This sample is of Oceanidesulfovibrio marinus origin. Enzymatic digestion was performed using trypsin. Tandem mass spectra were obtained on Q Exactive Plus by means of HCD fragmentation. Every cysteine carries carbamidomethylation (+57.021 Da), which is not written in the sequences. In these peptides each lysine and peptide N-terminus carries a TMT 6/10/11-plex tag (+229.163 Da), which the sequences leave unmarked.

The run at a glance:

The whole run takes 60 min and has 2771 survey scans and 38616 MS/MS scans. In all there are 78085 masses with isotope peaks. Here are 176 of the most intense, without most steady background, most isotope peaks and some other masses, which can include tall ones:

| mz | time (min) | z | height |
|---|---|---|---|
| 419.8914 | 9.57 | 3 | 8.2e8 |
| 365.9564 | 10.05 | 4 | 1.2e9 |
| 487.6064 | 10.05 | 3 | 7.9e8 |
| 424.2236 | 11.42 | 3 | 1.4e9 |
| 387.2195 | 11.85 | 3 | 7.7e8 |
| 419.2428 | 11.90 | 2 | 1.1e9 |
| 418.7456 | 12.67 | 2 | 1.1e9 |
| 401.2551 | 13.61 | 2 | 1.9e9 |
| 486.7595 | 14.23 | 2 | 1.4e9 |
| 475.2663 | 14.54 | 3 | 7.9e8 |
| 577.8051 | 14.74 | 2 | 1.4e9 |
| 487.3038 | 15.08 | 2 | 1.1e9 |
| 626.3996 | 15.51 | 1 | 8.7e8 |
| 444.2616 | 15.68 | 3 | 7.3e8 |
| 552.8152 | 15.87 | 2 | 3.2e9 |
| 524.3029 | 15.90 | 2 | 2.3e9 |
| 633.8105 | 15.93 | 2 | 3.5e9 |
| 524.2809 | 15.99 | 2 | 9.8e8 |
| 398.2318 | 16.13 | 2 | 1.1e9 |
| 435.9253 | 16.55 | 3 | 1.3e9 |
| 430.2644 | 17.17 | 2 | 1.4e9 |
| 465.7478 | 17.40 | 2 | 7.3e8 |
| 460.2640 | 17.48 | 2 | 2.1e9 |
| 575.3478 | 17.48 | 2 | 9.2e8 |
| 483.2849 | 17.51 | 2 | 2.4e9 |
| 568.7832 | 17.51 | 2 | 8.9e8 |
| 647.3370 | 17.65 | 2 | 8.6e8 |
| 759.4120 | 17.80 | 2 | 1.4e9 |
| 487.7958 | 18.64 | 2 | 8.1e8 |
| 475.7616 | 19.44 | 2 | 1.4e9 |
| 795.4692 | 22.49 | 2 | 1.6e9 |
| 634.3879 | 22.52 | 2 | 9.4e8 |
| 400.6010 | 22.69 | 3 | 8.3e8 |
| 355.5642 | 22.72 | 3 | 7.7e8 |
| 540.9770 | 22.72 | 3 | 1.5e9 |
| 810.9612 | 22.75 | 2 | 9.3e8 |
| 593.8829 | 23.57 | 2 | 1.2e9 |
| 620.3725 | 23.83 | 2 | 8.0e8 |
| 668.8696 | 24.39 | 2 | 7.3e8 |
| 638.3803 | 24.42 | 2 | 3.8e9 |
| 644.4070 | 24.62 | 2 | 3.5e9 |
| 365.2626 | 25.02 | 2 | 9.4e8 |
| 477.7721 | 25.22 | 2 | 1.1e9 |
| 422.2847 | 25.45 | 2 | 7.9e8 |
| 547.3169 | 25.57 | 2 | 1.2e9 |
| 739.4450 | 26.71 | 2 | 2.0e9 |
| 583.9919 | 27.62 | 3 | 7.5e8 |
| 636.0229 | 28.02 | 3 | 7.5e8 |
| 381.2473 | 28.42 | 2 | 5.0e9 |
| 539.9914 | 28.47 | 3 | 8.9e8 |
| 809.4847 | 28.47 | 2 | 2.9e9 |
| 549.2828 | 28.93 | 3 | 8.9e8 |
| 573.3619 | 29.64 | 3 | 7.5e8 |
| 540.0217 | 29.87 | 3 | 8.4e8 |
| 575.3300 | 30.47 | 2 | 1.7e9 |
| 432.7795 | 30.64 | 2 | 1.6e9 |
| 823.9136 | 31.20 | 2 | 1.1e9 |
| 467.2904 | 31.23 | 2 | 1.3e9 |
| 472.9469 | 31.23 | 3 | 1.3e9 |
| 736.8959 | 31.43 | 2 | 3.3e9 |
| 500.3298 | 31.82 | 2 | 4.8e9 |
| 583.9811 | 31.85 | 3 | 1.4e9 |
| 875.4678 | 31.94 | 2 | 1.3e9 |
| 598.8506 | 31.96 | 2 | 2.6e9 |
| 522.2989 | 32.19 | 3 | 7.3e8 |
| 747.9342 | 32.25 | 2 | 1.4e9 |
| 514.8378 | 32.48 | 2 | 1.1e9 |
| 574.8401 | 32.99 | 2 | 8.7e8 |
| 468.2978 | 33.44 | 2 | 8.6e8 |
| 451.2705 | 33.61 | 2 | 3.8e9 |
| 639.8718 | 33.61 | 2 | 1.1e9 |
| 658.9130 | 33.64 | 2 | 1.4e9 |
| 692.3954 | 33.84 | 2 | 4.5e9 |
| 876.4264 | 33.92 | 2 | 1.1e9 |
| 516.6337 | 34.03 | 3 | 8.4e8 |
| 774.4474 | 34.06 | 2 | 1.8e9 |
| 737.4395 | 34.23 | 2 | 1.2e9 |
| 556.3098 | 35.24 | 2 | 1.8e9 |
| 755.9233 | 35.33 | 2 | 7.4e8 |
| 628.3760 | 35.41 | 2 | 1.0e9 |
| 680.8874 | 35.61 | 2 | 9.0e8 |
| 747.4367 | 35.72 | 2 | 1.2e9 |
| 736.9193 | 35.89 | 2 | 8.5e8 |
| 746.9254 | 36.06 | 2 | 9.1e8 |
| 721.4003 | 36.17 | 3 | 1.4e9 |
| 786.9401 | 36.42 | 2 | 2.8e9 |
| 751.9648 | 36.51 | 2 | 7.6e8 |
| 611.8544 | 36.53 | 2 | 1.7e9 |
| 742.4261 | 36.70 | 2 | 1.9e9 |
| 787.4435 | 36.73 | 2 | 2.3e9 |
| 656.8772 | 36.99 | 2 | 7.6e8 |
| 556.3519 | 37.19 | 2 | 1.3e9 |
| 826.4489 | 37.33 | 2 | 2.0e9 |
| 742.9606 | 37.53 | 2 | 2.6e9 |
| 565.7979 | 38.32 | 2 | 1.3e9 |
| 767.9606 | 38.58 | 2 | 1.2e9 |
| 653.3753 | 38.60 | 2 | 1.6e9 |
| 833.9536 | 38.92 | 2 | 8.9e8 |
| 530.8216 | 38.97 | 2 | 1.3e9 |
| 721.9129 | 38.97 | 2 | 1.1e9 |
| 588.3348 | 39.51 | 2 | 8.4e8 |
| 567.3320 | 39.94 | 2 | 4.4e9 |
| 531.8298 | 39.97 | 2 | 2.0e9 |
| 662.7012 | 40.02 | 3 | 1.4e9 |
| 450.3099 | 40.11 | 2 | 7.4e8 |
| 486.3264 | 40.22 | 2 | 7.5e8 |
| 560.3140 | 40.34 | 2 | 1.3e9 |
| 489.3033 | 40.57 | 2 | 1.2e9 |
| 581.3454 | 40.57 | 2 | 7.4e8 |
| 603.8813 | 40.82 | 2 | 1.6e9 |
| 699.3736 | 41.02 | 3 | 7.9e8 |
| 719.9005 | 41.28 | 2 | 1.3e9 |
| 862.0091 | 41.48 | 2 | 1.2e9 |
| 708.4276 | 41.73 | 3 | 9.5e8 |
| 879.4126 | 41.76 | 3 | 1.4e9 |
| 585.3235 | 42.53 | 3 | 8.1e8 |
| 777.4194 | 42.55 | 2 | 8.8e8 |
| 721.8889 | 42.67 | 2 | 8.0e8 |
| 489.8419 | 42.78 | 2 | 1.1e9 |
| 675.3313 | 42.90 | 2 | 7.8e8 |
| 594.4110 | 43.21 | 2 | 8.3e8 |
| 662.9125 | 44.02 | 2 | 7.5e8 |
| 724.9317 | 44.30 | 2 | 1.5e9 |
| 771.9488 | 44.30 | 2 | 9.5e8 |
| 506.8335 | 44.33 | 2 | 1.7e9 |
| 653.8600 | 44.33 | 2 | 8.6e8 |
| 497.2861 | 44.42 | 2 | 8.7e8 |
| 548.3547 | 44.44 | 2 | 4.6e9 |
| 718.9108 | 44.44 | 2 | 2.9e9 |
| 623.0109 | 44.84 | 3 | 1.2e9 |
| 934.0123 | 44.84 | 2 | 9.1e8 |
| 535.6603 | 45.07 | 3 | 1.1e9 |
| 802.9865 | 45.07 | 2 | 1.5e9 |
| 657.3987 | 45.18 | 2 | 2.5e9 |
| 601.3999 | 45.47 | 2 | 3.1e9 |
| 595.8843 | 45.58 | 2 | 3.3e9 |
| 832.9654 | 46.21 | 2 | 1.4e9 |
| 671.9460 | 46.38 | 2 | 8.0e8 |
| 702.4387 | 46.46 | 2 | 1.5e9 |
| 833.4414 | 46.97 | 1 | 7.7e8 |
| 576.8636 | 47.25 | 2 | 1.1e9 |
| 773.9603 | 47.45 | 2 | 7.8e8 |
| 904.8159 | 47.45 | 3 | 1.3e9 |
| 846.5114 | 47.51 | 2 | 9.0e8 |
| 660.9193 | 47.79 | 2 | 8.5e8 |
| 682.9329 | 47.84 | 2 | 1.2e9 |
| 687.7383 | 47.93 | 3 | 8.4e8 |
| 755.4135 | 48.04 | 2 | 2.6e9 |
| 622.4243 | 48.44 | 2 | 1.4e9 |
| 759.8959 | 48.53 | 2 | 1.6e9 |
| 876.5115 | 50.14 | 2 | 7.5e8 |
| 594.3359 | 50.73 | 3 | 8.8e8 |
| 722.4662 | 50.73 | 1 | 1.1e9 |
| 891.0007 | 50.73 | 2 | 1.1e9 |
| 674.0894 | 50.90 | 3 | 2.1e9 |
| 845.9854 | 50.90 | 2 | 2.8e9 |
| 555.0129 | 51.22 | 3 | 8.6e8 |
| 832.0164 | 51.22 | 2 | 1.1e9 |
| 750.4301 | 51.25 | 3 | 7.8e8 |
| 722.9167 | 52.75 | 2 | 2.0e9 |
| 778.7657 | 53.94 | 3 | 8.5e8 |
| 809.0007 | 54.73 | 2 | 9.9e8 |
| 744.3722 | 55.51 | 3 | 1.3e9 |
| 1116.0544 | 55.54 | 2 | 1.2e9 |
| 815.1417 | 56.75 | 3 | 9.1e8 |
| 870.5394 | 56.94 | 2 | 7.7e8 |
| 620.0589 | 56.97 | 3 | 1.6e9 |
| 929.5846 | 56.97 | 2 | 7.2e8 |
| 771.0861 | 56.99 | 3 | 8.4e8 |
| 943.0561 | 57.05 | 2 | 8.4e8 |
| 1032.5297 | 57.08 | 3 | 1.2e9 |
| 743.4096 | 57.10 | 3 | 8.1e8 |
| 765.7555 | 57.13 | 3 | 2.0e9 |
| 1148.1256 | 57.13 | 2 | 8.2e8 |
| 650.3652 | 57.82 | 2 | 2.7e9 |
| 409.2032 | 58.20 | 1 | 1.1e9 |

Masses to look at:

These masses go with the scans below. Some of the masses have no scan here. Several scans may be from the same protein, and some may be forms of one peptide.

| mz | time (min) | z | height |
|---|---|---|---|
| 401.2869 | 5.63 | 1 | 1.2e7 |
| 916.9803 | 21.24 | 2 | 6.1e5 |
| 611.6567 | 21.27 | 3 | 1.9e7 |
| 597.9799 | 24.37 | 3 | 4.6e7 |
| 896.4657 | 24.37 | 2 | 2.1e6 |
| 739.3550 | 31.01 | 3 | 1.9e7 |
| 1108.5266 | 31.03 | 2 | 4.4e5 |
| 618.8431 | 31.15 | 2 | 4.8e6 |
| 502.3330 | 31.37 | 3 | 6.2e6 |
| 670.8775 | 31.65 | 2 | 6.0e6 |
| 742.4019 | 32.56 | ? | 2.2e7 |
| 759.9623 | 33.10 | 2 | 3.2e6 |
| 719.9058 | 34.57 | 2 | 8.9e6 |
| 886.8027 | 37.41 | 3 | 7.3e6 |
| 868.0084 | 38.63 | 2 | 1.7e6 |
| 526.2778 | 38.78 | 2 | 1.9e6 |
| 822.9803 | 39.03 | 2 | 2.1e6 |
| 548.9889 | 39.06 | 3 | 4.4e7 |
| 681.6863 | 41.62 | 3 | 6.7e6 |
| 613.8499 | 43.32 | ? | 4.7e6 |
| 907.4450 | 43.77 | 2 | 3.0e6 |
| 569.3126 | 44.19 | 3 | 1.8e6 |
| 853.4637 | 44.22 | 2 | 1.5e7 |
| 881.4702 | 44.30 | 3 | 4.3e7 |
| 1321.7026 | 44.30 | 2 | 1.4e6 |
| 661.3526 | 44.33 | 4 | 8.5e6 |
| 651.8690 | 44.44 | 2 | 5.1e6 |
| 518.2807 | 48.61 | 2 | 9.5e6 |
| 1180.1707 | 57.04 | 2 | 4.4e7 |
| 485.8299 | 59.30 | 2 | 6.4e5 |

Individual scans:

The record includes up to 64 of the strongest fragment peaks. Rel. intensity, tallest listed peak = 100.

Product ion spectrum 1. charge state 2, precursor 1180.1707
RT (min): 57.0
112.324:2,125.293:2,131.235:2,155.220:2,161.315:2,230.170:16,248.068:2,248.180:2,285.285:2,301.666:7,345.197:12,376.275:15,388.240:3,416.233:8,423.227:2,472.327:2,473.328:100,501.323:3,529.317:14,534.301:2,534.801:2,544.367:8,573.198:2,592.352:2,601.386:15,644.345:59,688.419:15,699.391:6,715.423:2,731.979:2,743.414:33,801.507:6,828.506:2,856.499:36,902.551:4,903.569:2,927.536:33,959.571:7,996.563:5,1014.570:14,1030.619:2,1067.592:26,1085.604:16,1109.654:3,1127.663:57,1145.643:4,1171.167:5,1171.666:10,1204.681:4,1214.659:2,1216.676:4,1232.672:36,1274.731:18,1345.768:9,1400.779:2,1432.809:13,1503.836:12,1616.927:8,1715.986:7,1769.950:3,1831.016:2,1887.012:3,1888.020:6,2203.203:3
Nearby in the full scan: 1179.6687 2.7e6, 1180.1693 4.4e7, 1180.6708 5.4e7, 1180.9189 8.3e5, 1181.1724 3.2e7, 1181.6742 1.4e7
Rank 1: DALDVLASAFPAGTLSGAPK
Probability correct: 0.99
Protein: Anthranilate synthase component I family protein (DQK91_05025, A0A6P1ZKA9)
Peaks accounted for: 230.170 = cleaved tag | 345.197 = b1+ | 376.275 = y1+ | 388.240 = a2+ | 416.233 = b2+ | 473.328 = y2+ | 501.323 = a3+ | 529.317 = b3+ | 544.367 = y3+ | 601.386 = y4+ | 644.345 = b4+ | 688.419 = y5+ | 715.423 = a5+ | 743.414 = b5+ | 801.507 = y6+ | 828.506 = a6+ | 856.499 = b6+ | 902.551 = y7+ | 927.536 = b7+ | 959.571 = y8+ | 996.563 = b8-H2O+ | 1014.570 = b8+ | 1030.619 = y9+ | 1067.592 = b9-H2O+ | 1085.604 = b9+ | 1109.654 = y10-H2O+ | 1127.663 = y10+ | 1171.167 = prec-H2O++ | 1171.666 = prec-H2O++ isotope | 1204.681 = a10+ | 1214.659 = b10-H2O+ | 1232.672 = b10+ | 1274.731 = y11+ | 1345.768 = y12+ | 1432.809 = y13+ | 1503.836 = y14+ | 1616.927 = y15+ | 1715.986 = y16+ | 1831.016 = y17+ | 1887.012 = b18+ | 1888.020 = b18+ isotope

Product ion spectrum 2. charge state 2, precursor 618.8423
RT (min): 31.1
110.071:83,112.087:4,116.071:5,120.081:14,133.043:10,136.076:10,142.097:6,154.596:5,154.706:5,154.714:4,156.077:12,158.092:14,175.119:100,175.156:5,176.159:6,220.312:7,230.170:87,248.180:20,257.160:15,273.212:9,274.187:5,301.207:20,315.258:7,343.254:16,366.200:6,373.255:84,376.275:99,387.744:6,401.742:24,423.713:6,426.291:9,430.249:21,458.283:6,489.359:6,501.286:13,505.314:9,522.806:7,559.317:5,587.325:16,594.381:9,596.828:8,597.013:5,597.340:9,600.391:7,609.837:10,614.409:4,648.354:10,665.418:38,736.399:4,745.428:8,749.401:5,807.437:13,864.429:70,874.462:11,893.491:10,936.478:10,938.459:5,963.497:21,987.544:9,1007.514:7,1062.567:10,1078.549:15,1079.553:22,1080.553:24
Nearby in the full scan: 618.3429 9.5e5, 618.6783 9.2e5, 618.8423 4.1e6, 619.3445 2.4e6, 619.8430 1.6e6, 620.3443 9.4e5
Rank 1: AEAFTDVVR
Probability correct: 0.99
Protein: Pyruvate kinase (pyk, A0A6P1ZLP8)
Peaks accounted for: 112.087 = immonium R-NH3 | 120.081 = immonium F | 158.092 = y1-NH3+ | 175.119 = y1+ | 230.170 = cleaved tag | 257.160 = y2-NH3+ | 273.212 = a1+ | 274.187 = y2+ | 301.207 = b1+ | 373.255 = y3+ | 430.249 = b2+ | 501.286 = b3+ | 609.837 = prec-H2O++ | 648.354 = b4+ | 736.399 = y6+ | 749.401 = b5+ | 807.437 = y7+ | 864.429 = b6+ | 936.478 = y8+ | 963.497 = b7+ | 1062.567 = b8+

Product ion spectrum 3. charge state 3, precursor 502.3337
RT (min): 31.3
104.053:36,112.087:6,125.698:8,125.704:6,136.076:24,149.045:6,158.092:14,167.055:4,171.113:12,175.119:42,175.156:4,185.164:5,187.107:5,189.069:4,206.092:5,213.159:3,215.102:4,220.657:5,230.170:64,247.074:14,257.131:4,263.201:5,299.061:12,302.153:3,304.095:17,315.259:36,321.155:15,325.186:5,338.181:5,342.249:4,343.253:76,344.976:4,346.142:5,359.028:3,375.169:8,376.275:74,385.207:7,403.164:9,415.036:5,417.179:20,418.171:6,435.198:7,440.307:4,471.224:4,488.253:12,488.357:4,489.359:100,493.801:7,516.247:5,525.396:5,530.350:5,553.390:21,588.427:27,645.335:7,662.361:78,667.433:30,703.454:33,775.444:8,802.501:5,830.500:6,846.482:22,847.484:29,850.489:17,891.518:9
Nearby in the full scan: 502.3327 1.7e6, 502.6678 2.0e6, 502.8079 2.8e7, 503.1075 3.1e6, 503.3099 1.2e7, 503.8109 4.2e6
Rank 1: unidentified

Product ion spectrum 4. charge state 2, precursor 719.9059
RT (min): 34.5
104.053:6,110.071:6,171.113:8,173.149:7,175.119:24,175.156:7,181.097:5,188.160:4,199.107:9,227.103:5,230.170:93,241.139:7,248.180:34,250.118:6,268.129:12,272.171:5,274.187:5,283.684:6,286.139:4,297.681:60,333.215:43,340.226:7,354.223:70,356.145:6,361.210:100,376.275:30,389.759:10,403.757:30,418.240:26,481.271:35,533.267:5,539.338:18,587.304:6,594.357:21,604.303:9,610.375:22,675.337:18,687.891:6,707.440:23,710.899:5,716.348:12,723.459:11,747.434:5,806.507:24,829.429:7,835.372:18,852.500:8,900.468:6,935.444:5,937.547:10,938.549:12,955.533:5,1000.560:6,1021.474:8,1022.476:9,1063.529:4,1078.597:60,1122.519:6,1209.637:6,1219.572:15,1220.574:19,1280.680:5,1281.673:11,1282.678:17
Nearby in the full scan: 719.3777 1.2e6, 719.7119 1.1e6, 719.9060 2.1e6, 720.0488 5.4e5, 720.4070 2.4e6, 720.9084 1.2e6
Rank 1: MPEEIAYK
Probability correct: 0.99
Protein: Anthranilate synthase component I family protein (DQK91_05025, A0A6P1ZKA9)
Peaks accounted for: 104.053 = immonium M | 230.170 = cleaved tag | 333.215 = a1+ | 356.145 = internal-PEE | 361.210 = b1+ | 376.275 = y1+ | 418.240 = y5-NH3++ | 539.338 = y2+ | 587.304 = b3+ | 610.375 = y3+ | 710.899 = prec-H2O++ | 716.348 = b4+ | 723.459 = y4+ | 829.429 = b5+ | 852.500 = y5+ | 900.468 = b6+ | 1063.529 = b7+ | 1078.597 = y7+

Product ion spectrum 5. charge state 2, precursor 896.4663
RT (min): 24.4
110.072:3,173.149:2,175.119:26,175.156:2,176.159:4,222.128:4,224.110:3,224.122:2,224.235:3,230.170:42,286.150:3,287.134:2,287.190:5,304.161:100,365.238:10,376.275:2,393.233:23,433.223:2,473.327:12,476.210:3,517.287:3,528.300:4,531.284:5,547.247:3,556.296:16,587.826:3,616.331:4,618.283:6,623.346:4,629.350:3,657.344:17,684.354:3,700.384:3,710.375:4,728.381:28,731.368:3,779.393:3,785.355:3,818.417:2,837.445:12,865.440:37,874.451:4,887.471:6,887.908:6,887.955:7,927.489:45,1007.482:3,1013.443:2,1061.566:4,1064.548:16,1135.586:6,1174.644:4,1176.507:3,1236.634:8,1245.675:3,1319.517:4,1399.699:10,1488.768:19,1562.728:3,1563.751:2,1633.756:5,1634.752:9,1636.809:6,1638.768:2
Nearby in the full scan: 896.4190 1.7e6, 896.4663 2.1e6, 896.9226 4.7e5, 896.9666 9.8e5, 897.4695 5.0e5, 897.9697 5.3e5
Rank 1: YYTAHPVLAAGDER
Probability correct: 0.99
Protein: Arginine--tRNA ligase (argS, A0ABX6NAA8)
Peaks accounted for: 110.072 = immonium H | 175.119 = y1+ | 230.170 = cleaved tag | 286.150 = y2-H2O+ | 287.134 = y2-NH3+ | 304.161 = y2+ | 365.238 = a1+ | 393.233 = b1+ | 476.210 = y4+ | 528.300 = a2+ | 531.284 = b7++ | 547.247 = y5+ | 556.296 = b2+ | 587.826 = b8++ | 618.283 = y6+ | 623.346 = b9++ | 629.350 = a3+ | 657.344 = b3+ | 700.384 = a4+ | 710.375 = b4-H2O+ | 728.381 = b4+ | 731.368 = y7+ | 837.445 = a5+ | 865.440 = b5+ | 887.955 = prec-NH3++ | 927.489 = y9+ | 1061.566 = b7+ | 1064.548 = y10+ | 1135.586 = y11+ | 1174.644 = b8+ | 1236.634 = y12+ | 1245.675 = b9+ | 1399.699 = y13+ | 1488.768 = b12+

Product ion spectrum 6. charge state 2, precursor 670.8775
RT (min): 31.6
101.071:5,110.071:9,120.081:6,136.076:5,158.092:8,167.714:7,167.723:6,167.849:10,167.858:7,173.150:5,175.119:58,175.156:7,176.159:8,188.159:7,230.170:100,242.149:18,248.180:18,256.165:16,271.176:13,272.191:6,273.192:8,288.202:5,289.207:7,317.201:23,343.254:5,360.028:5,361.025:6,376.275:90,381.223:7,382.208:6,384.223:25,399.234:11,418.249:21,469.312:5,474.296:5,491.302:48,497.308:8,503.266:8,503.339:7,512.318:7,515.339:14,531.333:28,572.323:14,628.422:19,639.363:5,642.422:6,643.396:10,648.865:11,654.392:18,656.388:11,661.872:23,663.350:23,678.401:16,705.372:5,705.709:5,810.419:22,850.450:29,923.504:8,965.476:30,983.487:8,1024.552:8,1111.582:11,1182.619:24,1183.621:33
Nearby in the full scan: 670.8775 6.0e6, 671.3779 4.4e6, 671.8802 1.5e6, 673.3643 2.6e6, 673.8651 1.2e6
Rank 1: STLFGDDK
Probability correct: 0.99
Protein: Arginine--tRNA ligase (argS, A0ABX6NAA8)
Peaks accounted for: 120.081 = immonium F | 230.170 = cleaved tag | 289.207 = a1+ | 317.201 = b1+ | 376.275 = y1+ | 418.249 = b2+ | 491.302 = y2+ | 503.339 = a3+ | 531.333 = b3+ | 661.872 = prec-H2O++ | 663.350 = y4+ | 678.401 = b4+ | 810.419 = y5+ | 850.450 = b6+ | 923.504 = y6+ | 965.476 = b7+ | 1024.552 = y7+

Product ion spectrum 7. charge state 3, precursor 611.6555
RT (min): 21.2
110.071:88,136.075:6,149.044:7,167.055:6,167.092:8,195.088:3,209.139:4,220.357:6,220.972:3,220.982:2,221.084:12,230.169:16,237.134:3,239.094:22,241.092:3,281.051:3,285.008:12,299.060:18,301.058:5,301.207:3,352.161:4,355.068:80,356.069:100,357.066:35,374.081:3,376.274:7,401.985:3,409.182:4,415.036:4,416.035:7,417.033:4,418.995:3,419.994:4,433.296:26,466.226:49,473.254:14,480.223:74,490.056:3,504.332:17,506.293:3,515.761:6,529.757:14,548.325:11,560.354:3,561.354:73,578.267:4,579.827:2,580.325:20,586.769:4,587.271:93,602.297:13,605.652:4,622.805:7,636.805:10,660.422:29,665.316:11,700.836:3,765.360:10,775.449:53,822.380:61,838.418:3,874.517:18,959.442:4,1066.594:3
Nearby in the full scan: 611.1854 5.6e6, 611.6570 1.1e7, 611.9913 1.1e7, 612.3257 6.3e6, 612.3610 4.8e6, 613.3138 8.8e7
Rank 1: AGDEYGHVDVGAGK
Probability correct: 0.99
Protein: Arginine--tRNA ligase (argS, A0ABX6NAA8)
Peaks accounted for: 110.071 = immonium H | 136.075 = immonium Y | 167.092 = internal-GH-CO | 195.088 = internal-GH | 209.139 = internal-HV-CO | 230.169 = cleaved tag | 237.134 = internal-HV | 301.207 = b1+ | 352.161 = internal-HVD | 376.274 = y1+ | 409.182 = internal-GHVD | 433.296 = y2+ | 473.254 = b3+ | 480.223 = b7++ | 504.332 = y3+ | 506.293 = y8++ | 529.757 = b8++ | 561.354 = y4+ | 578.267 = b9-H2O++ | 587.271 = b9++ | 602.297 = b4+ | 605.652 = prec-H2O+++ | 636.805 = b10++ | 660.422 = y5+ | 665.316 = b11++ | 700.836 = b12++ | 765.360 = b5+ | 775.449 = y6+ | 822.380 = b6+ | 874.517 = y7+ | 959.442 = b7+

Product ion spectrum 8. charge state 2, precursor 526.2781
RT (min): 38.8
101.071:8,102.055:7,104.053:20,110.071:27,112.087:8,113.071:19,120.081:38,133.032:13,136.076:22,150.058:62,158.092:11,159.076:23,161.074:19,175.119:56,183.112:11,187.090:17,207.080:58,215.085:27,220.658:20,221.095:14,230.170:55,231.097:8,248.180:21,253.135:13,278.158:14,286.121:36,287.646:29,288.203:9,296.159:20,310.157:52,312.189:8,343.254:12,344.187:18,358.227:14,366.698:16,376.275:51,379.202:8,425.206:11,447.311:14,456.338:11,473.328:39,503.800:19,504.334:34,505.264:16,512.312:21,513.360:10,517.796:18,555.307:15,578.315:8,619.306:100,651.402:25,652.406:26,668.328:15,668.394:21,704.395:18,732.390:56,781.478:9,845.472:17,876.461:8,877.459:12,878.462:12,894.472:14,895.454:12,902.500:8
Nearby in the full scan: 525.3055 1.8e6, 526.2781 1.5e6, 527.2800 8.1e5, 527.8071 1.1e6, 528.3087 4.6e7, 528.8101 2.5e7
Rank 1: QM[+15.9949]NLLGM
Probability correct: 0.99
Protein: Arginine--tRNA ligase (argS, A0ABX6NAA8)
Peaks accounted for: 101.071 = immonium Q | 104.053 = immonium M | 150.058 = y1+ | 207.080 = y2+ | 230.170 = cleaved tag | 358.227 = b1+ | 505.264 = b2+ | 555.307 = b3-CH4SO+ | 619.306 = b3+ | 668.394 = b4-CH4SO+ | 704.395 = a4+ | 732.390 = b4+ | 781.478 = b5-CH4SO+ | 845.472 = b5+ | 902.500 = b6+

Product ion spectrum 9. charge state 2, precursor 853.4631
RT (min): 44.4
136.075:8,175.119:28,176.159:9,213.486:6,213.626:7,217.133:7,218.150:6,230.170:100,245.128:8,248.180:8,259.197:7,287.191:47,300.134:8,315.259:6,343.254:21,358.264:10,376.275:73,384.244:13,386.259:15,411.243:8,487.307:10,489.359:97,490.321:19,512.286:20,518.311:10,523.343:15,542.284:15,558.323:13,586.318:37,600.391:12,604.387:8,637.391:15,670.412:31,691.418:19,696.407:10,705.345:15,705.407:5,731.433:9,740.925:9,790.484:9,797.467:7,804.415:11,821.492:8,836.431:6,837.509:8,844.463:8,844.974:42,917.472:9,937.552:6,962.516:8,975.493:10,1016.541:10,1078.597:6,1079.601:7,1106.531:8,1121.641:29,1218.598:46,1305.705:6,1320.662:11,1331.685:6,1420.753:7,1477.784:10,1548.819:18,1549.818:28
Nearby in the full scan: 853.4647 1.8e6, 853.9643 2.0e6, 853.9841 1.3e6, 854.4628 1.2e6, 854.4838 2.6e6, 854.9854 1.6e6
Rank 1: GVTLMGSSPEMLVR
Probability correct: 0.99
Protein: Anthranilate synthase component I family protein (DQK91_05025, A0A6P1ZKA9)
Peaks accounted for: 175.119 = y1+ | 230.170 = cleaved tag | 259.197 = a1+ | 287.191 = b1+ | 358.264 = a2+ | 386.259 = b2+ | 487.307 = b3+ | 518.311 = y4+ | 600.391 = b4+ | 731.433 = b5+ | 844.463 = prec-H2O++ | 962.516 = b8+ | 975.493 = y9+ | 1106.531 = y10+ | 1320.662 = y12+

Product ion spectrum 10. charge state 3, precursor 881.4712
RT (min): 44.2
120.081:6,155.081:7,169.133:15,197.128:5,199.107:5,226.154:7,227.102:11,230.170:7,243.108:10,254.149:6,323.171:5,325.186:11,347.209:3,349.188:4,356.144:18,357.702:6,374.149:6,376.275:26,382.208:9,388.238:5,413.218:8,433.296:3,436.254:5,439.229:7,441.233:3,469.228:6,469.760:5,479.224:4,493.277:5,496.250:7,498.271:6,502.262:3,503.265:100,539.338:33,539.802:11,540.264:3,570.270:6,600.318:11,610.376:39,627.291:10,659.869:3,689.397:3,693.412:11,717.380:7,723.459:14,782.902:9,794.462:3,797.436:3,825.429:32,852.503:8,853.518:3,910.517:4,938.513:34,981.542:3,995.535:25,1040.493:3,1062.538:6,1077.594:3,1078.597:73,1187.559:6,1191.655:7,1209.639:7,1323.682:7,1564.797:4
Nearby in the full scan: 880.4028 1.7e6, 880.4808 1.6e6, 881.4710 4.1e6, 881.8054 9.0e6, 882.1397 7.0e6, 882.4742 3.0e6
Against scan 4, the neutral mass is about 1203.59 Da heavier. Shared peaks include scan 4's y1+, y2+, y3+, y4+, y5+ and y7+. Shifted by that mass: scan 4's b1+ to 1564.797 (b13+ here).
Rank 1: SADPPQIGPVQNMPEEIAYK
Probability correct: 0.99
Protein: Anthranilate synthase component I family protein (DQK91_05025, A0A6P1ZKA9)
Peaks accounted for: 155.081 = internal-GP | 169.133 = internal-PV-CO | 197.128 = internal-PV | 199.107 = internal-PE-CO | 227.102 = internal-PE | 230.170 = cleaved tag | 243.108 = internal-QN | 254.149 = internal-GPV | 323.171 = internal-PPQ | 325.186 = internal-PVQ | 356.144 = internal-PEE | 374.149 = internal-QNM | 376.275 = y1+ | 382.208 = internal-GPVQ | 388.238 = b2+ | 436.254 = internal-PPQI | 439.229 = internal-PVQN | 469.228 = internal-PEEI | 493.277 = internal-PPQIG | 503.265 = b3+ | 539.338 = y2+ | 539.802 = y7++ | 540.264 = internal-PEEIA | 570.270 = internal-PVQNM | 600.318 = b4+ | 610.376 = y3+ | 723.459 = y4+ | 797.436 = a6+ | 825.429 = b6+ | 852.503 = y5+ | 910.517 = a7+ | 938.513 = b7+ | 981.542 = y6+ | 995.535 = b8+ | 1078.597 = y7+ | 1191.655 = b10+ | 1209.639 = y8+ | 1323.682 = y9+ | 1564.797 = b13+

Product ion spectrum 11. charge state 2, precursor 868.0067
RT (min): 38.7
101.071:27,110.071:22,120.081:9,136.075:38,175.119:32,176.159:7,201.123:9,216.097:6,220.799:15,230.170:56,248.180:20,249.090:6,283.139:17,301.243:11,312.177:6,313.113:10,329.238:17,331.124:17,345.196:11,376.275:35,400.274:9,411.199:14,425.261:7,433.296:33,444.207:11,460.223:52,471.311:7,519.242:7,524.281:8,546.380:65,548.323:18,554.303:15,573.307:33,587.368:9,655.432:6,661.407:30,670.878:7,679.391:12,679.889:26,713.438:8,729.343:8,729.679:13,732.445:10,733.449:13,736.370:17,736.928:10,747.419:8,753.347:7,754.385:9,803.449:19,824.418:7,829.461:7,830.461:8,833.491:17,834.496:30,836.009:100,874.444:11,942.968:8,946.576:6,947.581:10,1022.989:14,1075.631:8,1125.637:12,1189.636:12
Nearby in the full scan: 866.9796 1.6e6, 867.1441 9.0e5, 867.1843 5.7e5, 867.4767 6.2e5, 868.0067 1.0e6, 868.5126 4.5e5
Rank 1: VAAM[+15.9949]TEILN[+0.9840]GIK
Probability correct: 0.98
Protein: Arginine--tRNA ligase (argS, A0ABX6NAA8)
Peaks accounted for: 230.170 = cleaved tag | 301.243 = a1+ | 329.238 = b1+ | 376.275 = y1+ | 400.274 = b2+ | 471.311 = b3+ | 546.380 = y3+ | 661.407 = y4+ | 836.009 = prec-CH4SO++ | 1125.637 = b9-CH4SO+ | 1189.636 = b9+

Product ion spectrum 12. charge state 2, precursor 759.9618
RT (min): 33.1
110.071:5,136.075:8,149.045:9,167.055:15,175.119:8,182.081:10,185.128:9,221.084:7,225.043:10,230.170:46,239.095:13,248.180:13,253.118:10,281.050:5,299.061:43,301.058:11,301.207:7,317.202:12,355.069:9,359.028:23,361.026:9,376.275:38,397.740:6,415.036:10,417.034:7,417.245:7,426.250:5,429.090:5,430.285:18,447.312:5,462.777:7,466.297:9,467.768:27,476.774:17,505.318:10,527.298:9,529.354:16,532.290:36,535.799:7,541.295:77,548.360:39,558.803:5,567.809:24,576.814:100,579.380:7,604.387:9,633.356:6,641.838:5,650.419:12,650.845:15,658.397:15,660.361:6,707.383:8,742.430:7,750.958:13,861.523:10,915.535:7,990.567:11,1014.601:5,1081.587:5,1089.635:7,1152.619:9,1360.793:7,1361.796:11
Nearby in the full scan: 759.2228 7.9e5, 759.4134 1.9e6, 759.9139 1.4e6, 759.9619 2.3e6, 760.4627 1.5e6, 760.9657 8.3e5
Rank 1: SLVETGVVEK
Probability correct: 0.99
Protein: Arginine--tRNA ligase (argS, A0ABX6NAA8)
Peaks accounted for: 230.170 = cleaved tag | 317.202 = b1+ | 376.275 = y1+ | 430.285 = b2+ | 505.318 = y2+ | 529.354 = b3+ | 604.387 = y3+ | 658.397 = b4+ | 750.958 = prec-H2O++ | 861.523 = y6+ | 915.535 = b7+ | 990.567 = y7+ | 1014.601 = b8+ | 1089.635 = y8+

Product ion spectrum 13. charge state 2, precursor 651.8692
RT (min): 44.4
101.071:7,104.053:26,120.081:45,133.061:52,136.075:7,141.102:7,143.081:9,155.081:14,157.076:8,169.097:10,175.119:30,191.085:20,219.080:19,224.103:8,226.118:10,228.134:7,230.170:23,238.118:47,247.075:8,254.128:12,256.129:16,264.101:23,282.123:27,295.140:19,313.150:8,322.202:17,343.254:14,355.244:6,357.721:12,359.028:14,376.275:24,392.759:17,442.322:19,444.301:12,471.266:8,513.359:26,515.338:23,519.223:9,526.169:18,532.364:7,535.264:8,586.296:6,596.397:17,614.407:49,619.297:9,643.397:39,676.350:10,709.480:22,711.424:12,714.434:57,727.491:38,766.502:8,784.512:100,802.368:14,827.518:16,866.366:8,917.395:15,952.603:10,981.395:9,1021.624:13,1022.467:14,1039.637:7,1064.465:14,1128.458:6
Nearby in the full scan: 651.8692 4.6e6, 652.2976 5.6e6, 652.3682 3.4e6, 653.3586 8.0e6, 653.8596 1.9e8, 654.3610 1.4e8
Rank 1: IVATLGPASMN
Probability correct: 0.99
Protein: Pyruvate kinase (pyk, A0A6P1ZLP8)
Peaks accounted for: 104.053 = immonium M | 133.061 = y1+ | 226.118 = internal-GPA | 230.170 = cleaved tag | 238.118 = internal-PAS-H2O | 247.075 = y2-NH3+ | 256.129 = internal-PAS | 264.101 = y2+ | 313.150 = internal-GPAS | 343.254 = b1+ | 442.322 = b2+ | 513.359 = b3+ | 519.223 = y5+ | 596.397 = b4-H2O+ | 614.407 = b4+ | 709.480 = b5-H2O+ | 727.491 = b5+ | 766.502 = b6-H2O+ | 784.512 = b6+ | 952.603 = b8+ | 1021.624 = b9-H2O+ | 1039.637 = b9+

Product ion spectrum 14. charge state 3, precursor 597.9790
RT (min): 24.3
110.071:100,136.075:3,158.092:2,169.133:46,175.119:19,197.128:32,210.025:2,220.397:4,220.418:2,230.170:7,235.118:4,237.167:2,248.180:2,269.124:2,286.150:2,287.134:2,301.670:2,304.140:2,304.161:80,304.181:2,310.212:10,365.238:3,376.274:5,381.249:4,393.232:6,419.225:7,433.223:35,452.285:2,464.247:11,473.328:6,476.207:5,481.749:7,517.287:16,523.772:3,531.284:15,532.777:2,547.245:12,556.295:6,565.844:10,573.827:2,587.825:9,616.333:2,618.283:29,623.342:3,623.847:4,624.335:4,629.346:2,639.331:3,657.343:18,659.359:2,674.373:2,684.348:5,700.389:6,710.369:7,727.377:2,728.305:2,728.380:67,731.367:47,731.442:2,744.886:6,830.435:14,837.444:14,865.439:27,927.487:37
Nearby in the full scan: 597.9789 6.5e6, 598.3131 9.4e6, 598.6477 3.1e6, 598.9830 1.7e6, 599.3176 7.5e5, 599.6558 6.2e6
Same neutral mass as scan 5, in a different charge state and at about the same time. The peaks in common include scan 5's b9++, y1+, y2+, y4+, y5+, y6+, y7+ and y9+.
Rank 1: YYTAHPVLAAGDER
Probability correct: 0.99
Protein: Arginine--tRNA ligase (argS, A0ABX6NAA8)
Peaks accounted for: 110.071 = immonium H | 136.075 = immonium Y | 158.092 = y1-NH3+ | 169.133 = internal-PV-CO | 175.119 = y1+ | 197.128 = internal-PV | 230.170 = cleaved tag | 235.118 = internal-HP | 286.150 = y2-H2O+ | 287.134 = y2-NH3+ | 304.161 = y2+ | 310.212 = internal-PVL | 365.238 = a1+ | 381.249 = internal-PVLA | 393.232 = b1+ | 433.223 = b5++ | 452.285 = internal-PVLAA | 464.247 = y9++ | 476.207 = y4+ | 481.749 = b6++ | 523.772 = y10-H2O++ | 531.284 = b7++ | 532.777 = y10++ | 547.245 = y5+ | 556.295 = b2+ | 587.825 = b8++ | 618.283 = y6+ | 623.342 = b9++ | 623.847 = b9++ isotope | 629.346 = a3+ | 639.331 = b3-H2O+ | 657.343 = b3+ | 700.389 = a4+ | 710.369 = b4-H2O+ | 728.380 = b4+ | 731.367 = y7+ | 744.886 = b12++ | 830.435 = y8+ | 837.444 = a5+ | 865.439 = b5+ | 927.487 = y9+

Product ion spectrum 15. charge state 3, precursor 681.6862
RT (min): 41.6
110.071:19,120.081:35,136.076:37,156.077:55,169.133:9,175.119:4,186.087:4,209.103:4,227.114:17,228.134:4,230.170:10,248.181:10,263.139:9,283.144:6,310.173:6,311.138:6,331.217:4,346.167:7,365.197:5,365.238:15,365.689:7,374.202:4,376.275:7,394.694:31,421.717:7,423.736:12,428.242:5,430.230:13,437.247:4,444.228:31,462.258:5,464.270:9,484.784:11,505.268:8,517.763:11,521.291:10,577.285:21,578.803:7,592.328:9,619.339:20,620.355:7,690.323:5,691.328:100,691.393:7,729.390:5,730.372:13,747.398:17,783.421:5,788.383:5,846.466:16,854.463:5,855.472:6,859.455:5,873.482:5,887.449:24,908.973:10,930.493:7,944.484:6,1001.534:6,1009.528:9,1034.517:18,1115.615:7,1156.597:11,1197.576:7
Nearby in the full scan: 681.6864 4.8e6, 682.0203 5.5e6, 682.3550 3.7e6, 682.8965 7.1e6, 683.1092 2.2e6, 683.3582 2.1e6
Rank 1: TMDNPVFYVQYAHAR picked at isotope +2
Probability correct: 0.90
Protein: Arginine--tRNA ligase (argS, A0ABX6NAA8)
Peaks accounted for: 110.071 = immonium H | 120.081 = immonium F | 136.076 = immonium Y | 175.119 = y1+ | 230.170 = cleaved tag | 331.217 = b1+ | 462.258 = b2+ | 577.285 = b3+ | 691.328 = b4+ | 788.383 = b5+ | 859.455 = a6+ | 887.449 = b6+ | 1034.517 = b7+ | 1197.576 = b8+

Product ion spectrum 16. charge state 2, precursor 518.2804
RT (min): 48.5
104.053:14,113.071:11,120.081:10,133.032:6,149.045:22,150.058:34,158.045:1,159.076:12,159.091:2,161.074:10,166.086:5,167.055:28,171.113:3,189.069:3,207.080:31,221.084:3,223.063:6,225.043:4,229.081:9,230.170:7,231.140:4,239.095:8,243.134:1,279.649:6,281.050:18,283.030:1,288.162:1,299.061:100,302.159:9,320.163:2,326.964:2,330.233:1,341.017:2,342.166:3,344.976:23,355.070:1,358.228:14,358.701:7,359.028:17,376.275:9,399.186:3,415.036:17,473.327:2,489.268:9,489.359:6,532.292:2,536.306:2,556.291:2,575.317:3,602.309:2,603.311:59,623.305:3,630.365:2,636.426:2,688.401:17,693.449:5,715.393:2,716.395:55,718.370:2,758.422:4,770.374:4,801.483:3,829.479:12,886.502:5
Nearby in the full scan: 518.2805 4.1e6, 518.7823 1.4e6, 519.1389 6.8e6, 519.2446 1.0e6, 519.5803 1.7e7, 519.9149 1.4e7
Compared with scan 8, the neutral mass is about 16.00 Da lighter. The peaks in common include scan 8's b1+, y1+ and y2+. Shifted by that mass: scan 8's b2+ to 489.268, b3+ to 603.311, b4+ to 716.395, b5+ to 829.479, b6+ to 886.502.
Rank 1: QMNLLGM
Probability correct: 0.99
Protein: Arginine--tRNA ligase (argS, A0ABX6NAA8)
Peaks accounted for: 104.053 = immonium M | 150.058 = y1+ | 189.069 = y2-H2O+ | 207.080 = y2+ | 230.170 = cleaved tag | 320.163 = y3+ | 330.233 = a1+ | 358.228 = b1+ | 489.268 = b2+ | 575.317 = a3+ | 603.311 = b3+ | 688.401 = a4+ | 716.395 = b4+ | 801.483 = a5+ | 829.479 = b5+ | 886.502 = b6+

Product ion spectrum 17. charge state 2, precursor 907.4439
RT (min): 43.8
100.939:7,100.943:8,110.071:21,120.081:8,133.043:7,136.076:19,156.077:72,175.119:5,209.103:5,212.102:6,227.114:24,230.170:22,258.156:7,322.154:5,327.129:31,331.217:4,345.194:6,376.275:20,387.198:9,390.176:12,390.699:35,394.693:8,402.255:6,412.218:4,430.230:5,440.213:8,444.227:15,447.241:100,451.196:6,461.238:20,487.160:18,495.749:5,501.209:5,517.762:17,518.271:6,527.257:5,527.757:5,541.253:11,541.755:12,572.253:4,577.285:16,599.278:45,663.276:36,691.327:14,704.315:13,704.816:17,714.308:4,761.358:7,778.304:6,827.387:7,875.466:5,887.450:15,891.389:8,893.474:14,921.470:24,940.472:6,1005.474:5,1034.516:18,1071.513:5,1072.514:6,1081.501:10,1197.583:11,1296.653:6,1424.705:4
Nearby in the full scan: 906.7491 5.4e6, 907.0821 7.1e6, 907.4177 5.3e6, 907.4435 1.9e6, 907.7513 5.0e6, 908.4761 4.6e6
Rank 1: TMDNPVFYVQYAH
Probability correct: 0.99
Protein: Arginine--tRNA ligase (argS, A0ABX6NAA8)
Peaks accounted for: 110.071 = immonium H | 120.081 = immonium F | 136.076 = immonium Y | 156.077 = y1+ | 209.103 = y2-H2O+ | 227.114 = y2+ | 230.170 = cleaved tag | 327.129 = internal-DNP | 331.217 = b1+ | 390.176 = y3+ | 501.209 = y4-NH3+ | 577.285 = b3+ | 691.327 = b4+ | 887.450 = b6+ | 1034.516 = b7+ | 1197.583 = b8+ | 1296.653 = b9+ | 1424.705 = b10+

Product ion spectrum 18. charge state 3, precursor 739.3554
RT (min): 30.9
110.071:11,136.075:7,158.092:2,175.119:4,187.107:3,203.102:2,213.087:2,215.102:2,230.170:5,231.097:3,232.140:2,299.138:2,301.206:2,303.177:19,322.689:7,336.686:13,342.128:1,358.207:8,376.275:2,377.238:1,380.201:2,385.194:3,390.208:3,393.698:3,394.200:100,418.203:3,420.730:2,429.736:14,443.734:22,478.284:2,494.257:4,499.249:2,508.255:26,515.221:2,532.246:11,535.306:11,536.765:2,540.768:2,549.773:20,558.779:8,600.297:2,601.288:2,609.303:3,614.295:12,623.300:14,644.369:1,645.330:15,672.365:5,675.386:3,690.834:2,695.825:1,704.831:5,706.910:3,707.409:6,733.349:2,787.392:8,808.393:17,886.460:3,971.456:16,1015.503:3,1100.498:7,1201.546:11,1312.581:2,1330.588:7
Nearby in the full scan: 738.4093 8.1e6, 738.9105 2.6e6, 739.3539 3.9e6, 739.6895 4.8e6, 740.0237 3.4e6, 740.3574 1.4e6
Rank 1: FTGHDVETEYYLNDAGR
Probability correct: 0.99
Protein: Arginine--tRNA ligase (argS, A0ABX6NAA8)
Peaks accounted for: 110.071 = immonium H | 136.075 = immonium Y | 158.092 = y1-NH3+ | 175.119 = y1+ | 187.107 = internal-DV-CO | 203.102 = internal-ET-CO | 213.087 = internal-ET-H2O | 215.102 = internal-DV | 230.170 = cleaved tag | 231.097 = internal-ET | 232.140 = y2+ | 303.177 = y3+ | 336.686 = b4++ | 377.238 = b1+ | 385.194 = b5-H2O++ | 394.200 = b5++ | 418.203 = y4+ | 443.734 = b6++ | 478.284 = b2+ | 499.249 = b7-H2O++ | 508.255 = b7++ | 515.221 = y5-NH3+ | 532.246 = y5+ | 535.306 = b3+ | 549.773 = b8-H2O++ | 558.779 = b8++ | 614.295 = b9-H2O++ | 623.300 = b9++ | 644.369 = a4+ | 645.330 = y6+ | 672.365 = b4+ | 695.825 = b10-H2O++ | 704.831 = b10++ | 733.349 = prec-H2O+++ | 787.392 = b5+ | 808.393 = y7+ | 886.460 = b6+ | 971.456 = y8+ | 1015.503 = b7+ | 1100.498 = y9+ | 1201.546 = y10+ | 1312.581 = y11-H2O+ | 1330.588 = y11+

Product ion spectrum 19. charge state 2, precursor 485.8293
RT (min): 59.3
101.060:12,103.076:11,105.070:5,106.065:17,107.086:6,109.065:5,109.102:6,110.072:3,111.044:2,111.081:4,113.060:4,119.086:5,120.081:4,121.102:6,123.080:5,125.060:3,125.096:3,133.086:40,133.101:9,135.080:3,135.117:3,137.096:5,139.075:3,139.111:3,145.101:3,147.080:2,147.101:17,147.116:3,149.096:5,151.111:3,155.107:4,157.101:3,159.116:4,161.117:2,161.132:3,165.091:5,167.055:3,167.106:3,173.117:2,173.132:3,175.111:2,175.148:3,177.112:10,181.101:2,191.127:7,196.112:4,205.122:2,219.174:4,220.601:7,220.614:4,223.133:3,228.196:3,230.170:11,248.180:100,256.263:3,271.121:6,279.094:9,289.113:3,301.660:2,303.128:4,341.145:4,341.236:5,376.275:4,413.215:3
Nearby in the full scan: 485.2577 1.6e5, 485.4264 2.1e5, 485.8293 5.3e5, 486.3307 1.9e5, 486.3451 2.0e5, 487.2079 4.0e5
Rank 1: no reliable match

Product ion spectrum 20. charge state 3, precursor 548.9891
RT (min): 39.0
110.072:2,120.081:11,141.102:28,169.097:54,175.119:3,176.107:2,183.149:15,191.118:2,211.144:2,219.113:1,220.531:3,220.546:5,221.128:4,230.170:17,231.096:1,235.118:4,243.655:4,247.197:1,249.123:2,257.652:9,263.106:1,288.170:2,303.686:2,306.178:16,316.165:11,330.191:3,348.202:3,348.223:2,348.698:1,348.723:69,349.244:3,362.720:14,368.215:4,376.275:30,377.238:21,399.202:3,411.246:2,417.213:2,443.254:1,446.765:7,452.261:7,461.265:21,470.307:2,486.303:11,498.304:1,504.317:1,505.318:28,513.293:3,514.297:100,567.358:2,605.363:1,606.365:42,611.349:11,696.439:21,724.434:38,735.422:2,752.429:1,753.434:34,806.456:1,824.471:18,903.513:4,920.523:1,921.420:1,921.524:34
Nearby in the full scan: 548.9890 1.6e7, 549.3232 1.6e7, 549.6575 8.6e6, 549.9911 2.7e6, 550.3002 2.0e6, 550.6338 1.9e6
Rank 1: FHPLPAFTEK
Probability correct: 0.99
Protein: Pyruvate kinase (pyk, A0A6P1ZLP8)
Peaks accounted for: 110.072 = immonium H | 120.081 = immonium F | 141.102 = internal-PA-CO | 169.097 = internal-PA | 183.149 = internal-PL-CO | 191.118 = internal-AF-CO | 211.144 = internal-PL | 219.113 = internal-AF | 221.128 = internal-FT-CO | 230.170 = cleaved tag | 231.096 = internal-TE | 235.118 = internal-HP | 249.123 = internal-FT | 257.652 = b2++ | 303.686 = y3++ | 306.178 = b3++ | 316.165 = internal-PAF | 348.202 = internal-HPL | 349.244 = a1+ | 362.720 = b4++ | 368.215 = y4-H2O++ | 376.275 = y1+ | 377.238 = b1+ | 411.246 = b5++ | 417.213 = internal-PAFT | 446.765 = b6++ | 452.261 = y6-H2O++ | 461.265 = y6++ | 486.303 = a2+ | 505.318 = y2+ | 514.297 = b2+ | 606.365 = y3+ | 611.349 = b3+ | 696.439 = a4+ | 724.434 = b4+ | 735.422 = y4-H2O+ | 753.434 = y4+ | 806.456 = y5-H2O+ | 824.471 = y5+ | 903.513 = y6-H2O+ | 921.524 = y6+

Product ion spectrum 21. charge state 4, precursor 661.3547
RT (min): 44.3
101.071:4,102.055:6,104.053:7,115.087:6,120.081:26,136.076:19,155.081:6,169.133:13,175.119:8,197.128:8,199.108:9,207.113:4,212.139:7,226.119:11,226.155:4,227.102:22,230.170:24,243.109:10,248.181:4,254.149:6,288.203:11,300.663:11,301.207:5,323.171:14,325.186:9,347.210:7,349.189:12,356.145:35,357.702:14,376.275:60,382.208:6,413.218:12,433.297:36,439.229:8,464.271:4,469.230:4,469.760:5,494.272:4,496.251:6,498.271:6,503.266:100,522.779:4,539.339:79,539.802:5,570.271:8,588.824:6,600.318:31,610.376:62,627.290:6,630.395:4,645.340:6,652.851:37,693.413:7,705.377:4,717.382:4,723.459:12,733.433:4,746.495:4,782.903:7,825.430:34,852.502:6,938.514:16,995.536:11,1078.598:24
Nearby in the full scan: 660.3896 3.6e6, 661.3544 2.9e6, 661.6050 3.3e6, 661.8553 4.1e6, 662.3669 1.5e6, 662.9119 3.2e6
Same neutral mass as scan 10, in a different charge state and at about the same time. Shared peaks include scan 10's b8+, y1+, y2+, y3+, y4+, y5+, y7+ and y7++.
Rank 1: SADPPQIGPVQNMPEEIAYK
Probability correct: 0.99
Protein: Anthranilate synthase component I family protein (DQK91_05025, A0A6P1ZKA9)
Peaks accounted for: 101.071 = immonium Q | 102.055 = immonium E | 104.053 = immonium M | 136.076 = immonium Y | 155.081 = internal-GP | 169.133 = internal-PV-CO | 197.128 = internal-PV | 199.108 = internal-PE-CO | 226.119 = internal-PQ | 227.102 = internal-PE | 230.170 = cleaved tag | 243.109 = internal-QN | 254.149 = internal-GPV | 323.171 = internal-PPQ | 325.186 = internal-PVQ | 356.145 = internal-PEE | 376.275 = y1+ | 382.208 = internal-GPVQ | 439.229 = internal-PVQN | 469.230 = internal-PEEI | 503.266 = b3+ | 539.339 = y2+ | 539.802 = y7++ | 570.271 = internal-PVQNM | 600.318 = b4+ | 610.376 = y3+ | 723.459 = y4+ | 825.430 = b6+ | 852.502 = y5+ | 938.514 = b7+ | 995.536 = b8+ | 1078.598 = y7+

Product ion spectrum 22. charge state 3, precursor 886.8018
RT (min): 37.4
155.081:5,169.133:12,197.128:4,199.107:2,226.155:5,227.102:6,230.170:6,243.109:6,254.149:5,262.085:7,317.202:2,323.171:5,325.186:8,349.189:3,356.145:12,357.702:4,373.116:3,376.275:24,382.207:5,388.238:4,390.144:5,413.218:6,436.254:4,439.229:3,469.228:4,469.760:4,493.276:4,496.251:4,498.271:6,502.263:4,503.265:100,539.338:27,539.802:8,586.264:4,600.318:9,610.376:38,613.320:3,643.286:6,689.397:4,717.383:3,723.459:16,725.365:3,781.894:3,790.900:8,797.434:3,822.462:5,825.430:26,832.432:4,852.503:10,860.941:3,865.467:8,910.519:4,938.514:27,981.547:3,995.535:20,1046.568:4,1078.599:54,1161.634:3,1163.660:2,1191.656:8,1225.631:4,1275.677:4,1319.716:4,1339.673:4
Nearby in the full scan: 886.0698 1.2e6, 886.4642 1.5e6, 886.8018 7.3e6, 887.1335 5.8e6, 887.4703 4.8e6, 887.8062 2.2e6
Compared with scan 10, the neutral mass is about 15.99 Da heavier. Shared peaks include scan 10's y1+, y2+, y3+, y4+, y5+, y6+, y7+ and y7++. Shifted by that mass: scan 10's y8+ to 1225.631, y9+ to 1339.673.
Rank 1: SADPPQIGPVQNM[+15.9949]PEEIAYK
Probability correct: 0.99
Protein: Anthranilate synthase component I family protein (DQK91_05025, A0A6P1ZKA9)
Peaks accounted for: 155.081 = internal-GP | 169.133 = internal-PV-CO | 197.128 = internal-PV | 199.107 = internal-PE-CO | 227.102 = internal-PE | 230.170 = cleaved tag | 243.109 = internal-QN | 254.149 = internal-GPV | 262.085 = internal-NM[+15.9949] | 317.202 = b1+ | 323.171 = internal-PPQ | 325.186 = internal-PVQ | 356.145 = internal-PEE | 376.275 = y1+ | 382.207 = internal-GPVQ | 388.238 = b2+ | 390.144 = internal-QNM[+15.9949] | 436.254 = internal-PPQI | 439.229 = internal-PVQN | 469.228 = internal-PEEI | 493.276 = internal-PPQIG | 503.265 = b3+ | 539.338 = y2+ | 539.802 = y7++ | 586.264 = internal-PVQNM[+15.9949] | 600.318 = b4+ | 610.376 = y3+ | 613.320 = y8++ | 723.459 = y4+ | 725.365 = y10-H2O++ | 797.434 = a6+ | 825.430 = b6+ | 832.432 = y12++ | 852.503 = y5+ | 860.941 = y13++ | 865.467 = prec-CH4SO+++ | 910.519 = a7+ | 938.514 = b7+ | 981.547 = y6+ | 995.535 = b8+ | 1078.599 = y7+ | 1161.634 = y8-CH4SO+ | 1163.660 = a10+ | 1191.656 = b10+ | 1225.631 = y8+ | 1275.677 = y9-CH4SO+ | 1319.716 = b11+ | 1339.673 = y9+

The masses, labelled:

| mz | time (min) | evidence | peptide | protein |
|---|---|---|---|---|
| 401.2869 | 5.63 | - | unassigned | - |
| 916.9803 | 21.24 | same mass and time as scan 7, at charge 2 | AGDEYGHVDVGAGK | argS |
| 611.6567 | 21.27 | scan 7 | AGDEYGHVDVGAGK | argS |
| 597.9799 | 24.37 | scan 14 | YYTAHPVLAAGDER | argS |
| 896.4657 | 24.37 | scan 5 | YYTAHPVLAAGDER | argS |
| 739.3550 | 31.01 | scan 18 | FTGHDVETEYYLNDAGR | argS |
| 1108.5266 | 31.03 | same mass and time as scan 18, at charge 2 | FTGHDVETEYYLNDAGR | argS |
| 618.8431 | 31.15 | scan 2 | AEAFTDVVR | pyk |
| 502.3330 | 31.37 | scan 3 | unassigned | - |
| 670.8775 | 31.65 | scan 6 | STLFGDDK | argS |
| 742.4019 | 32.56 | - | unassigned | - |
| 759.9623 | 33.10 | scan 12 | SLVETGVVEK | argS |
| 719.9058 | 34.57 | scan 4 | MPEEIAYK | Anthranilate synthase component I family protein (A0A6P1ZKA9) |
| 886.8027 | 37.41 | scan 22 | SADPPQIGPVQNM[+15.9949]PEEIAYK | Anthranilate synthase component I family protein (A0A6P1ZKA9) |
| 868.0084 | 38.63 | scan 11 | VAAM[+15.9949]TEILN[+0.9840]GIK | argS |
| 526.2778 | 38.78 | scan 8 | QM[+15.9949]NLLGM | argS |
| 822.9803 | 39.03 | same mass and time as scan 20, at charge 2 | FHPLPAFTEK | pyk |
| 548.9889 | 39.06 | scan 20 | FHPLPAFTEK | pyk |
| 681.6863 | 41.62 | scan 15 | TMDNPVFYVQYAHAR picked at isotope +2 | argS |
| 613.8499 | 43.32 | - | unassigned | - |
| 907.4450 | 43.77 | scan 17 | TMDNPVFYVQYAH | argS |
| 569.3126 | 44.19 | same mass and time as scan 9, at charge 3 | GVTLMGSSPEMLVR | Anthranilate synthase component I family protein (A0A6P1ZKA9) |
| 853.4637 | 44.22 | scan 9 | GVTLMGSSPEMLVR | Anthranilate synthase component I family protein (A0A6P1ZKA9) |
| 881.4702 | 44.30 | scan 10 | SADPPQIGPVQNMPEEIAYK | Anthranilate synthase component I family protein (A0A6P1ZKA9) |
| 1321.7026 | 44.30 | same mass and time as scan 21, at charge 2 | SADPPQIGPVQNMPEEIAYK | Anthranilate synthase component I family protein (A0A6P1ZKA9) |
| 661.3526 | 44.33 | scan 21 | SADPPQIGPVQNMPEEIAYK | Anthranilate synthase component I family protein (A0A6P1ZKA9) |
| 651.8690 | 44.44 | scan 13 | IVATLGPASMN | pyk |
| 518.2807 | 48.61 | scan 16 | QMNLLGM | argS |
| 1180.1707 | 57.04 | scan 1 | DALDVLASAFPAGTLSGAPK | Anthranilate synthase component I family protein (A0A6P1ZKA9) |
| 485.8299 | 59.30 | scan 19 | unassigned | - |

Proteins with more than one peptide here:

- Scans 1, 4, 9, 10, 21 and 22: 4 peptides of Anthranilate synthase component I family protein (DQK91_05025, A0A6P1ZKA9). These scans cover residues 181-200, 255-268 and 359-378 of its 472 residues.
- Scans 2, 13 and 20: 3 peptides of Pyruvate kinase (pyk, A0A6P1ZLP8). These scans cover residues 5-15, 39-47 and 167-176 of its 485 residues.
- Scans 5, 6, 7, 8, 11, 12, 14, 15, 16, 17 and 18: 9 peptides of Arginine--tRNA ligase (argS, A0ABX6NAA8). These scans cover residues 102-115, 150-173, 234-245, 263-272, 294-301, 427-441 and 515-528 of its 559 residues.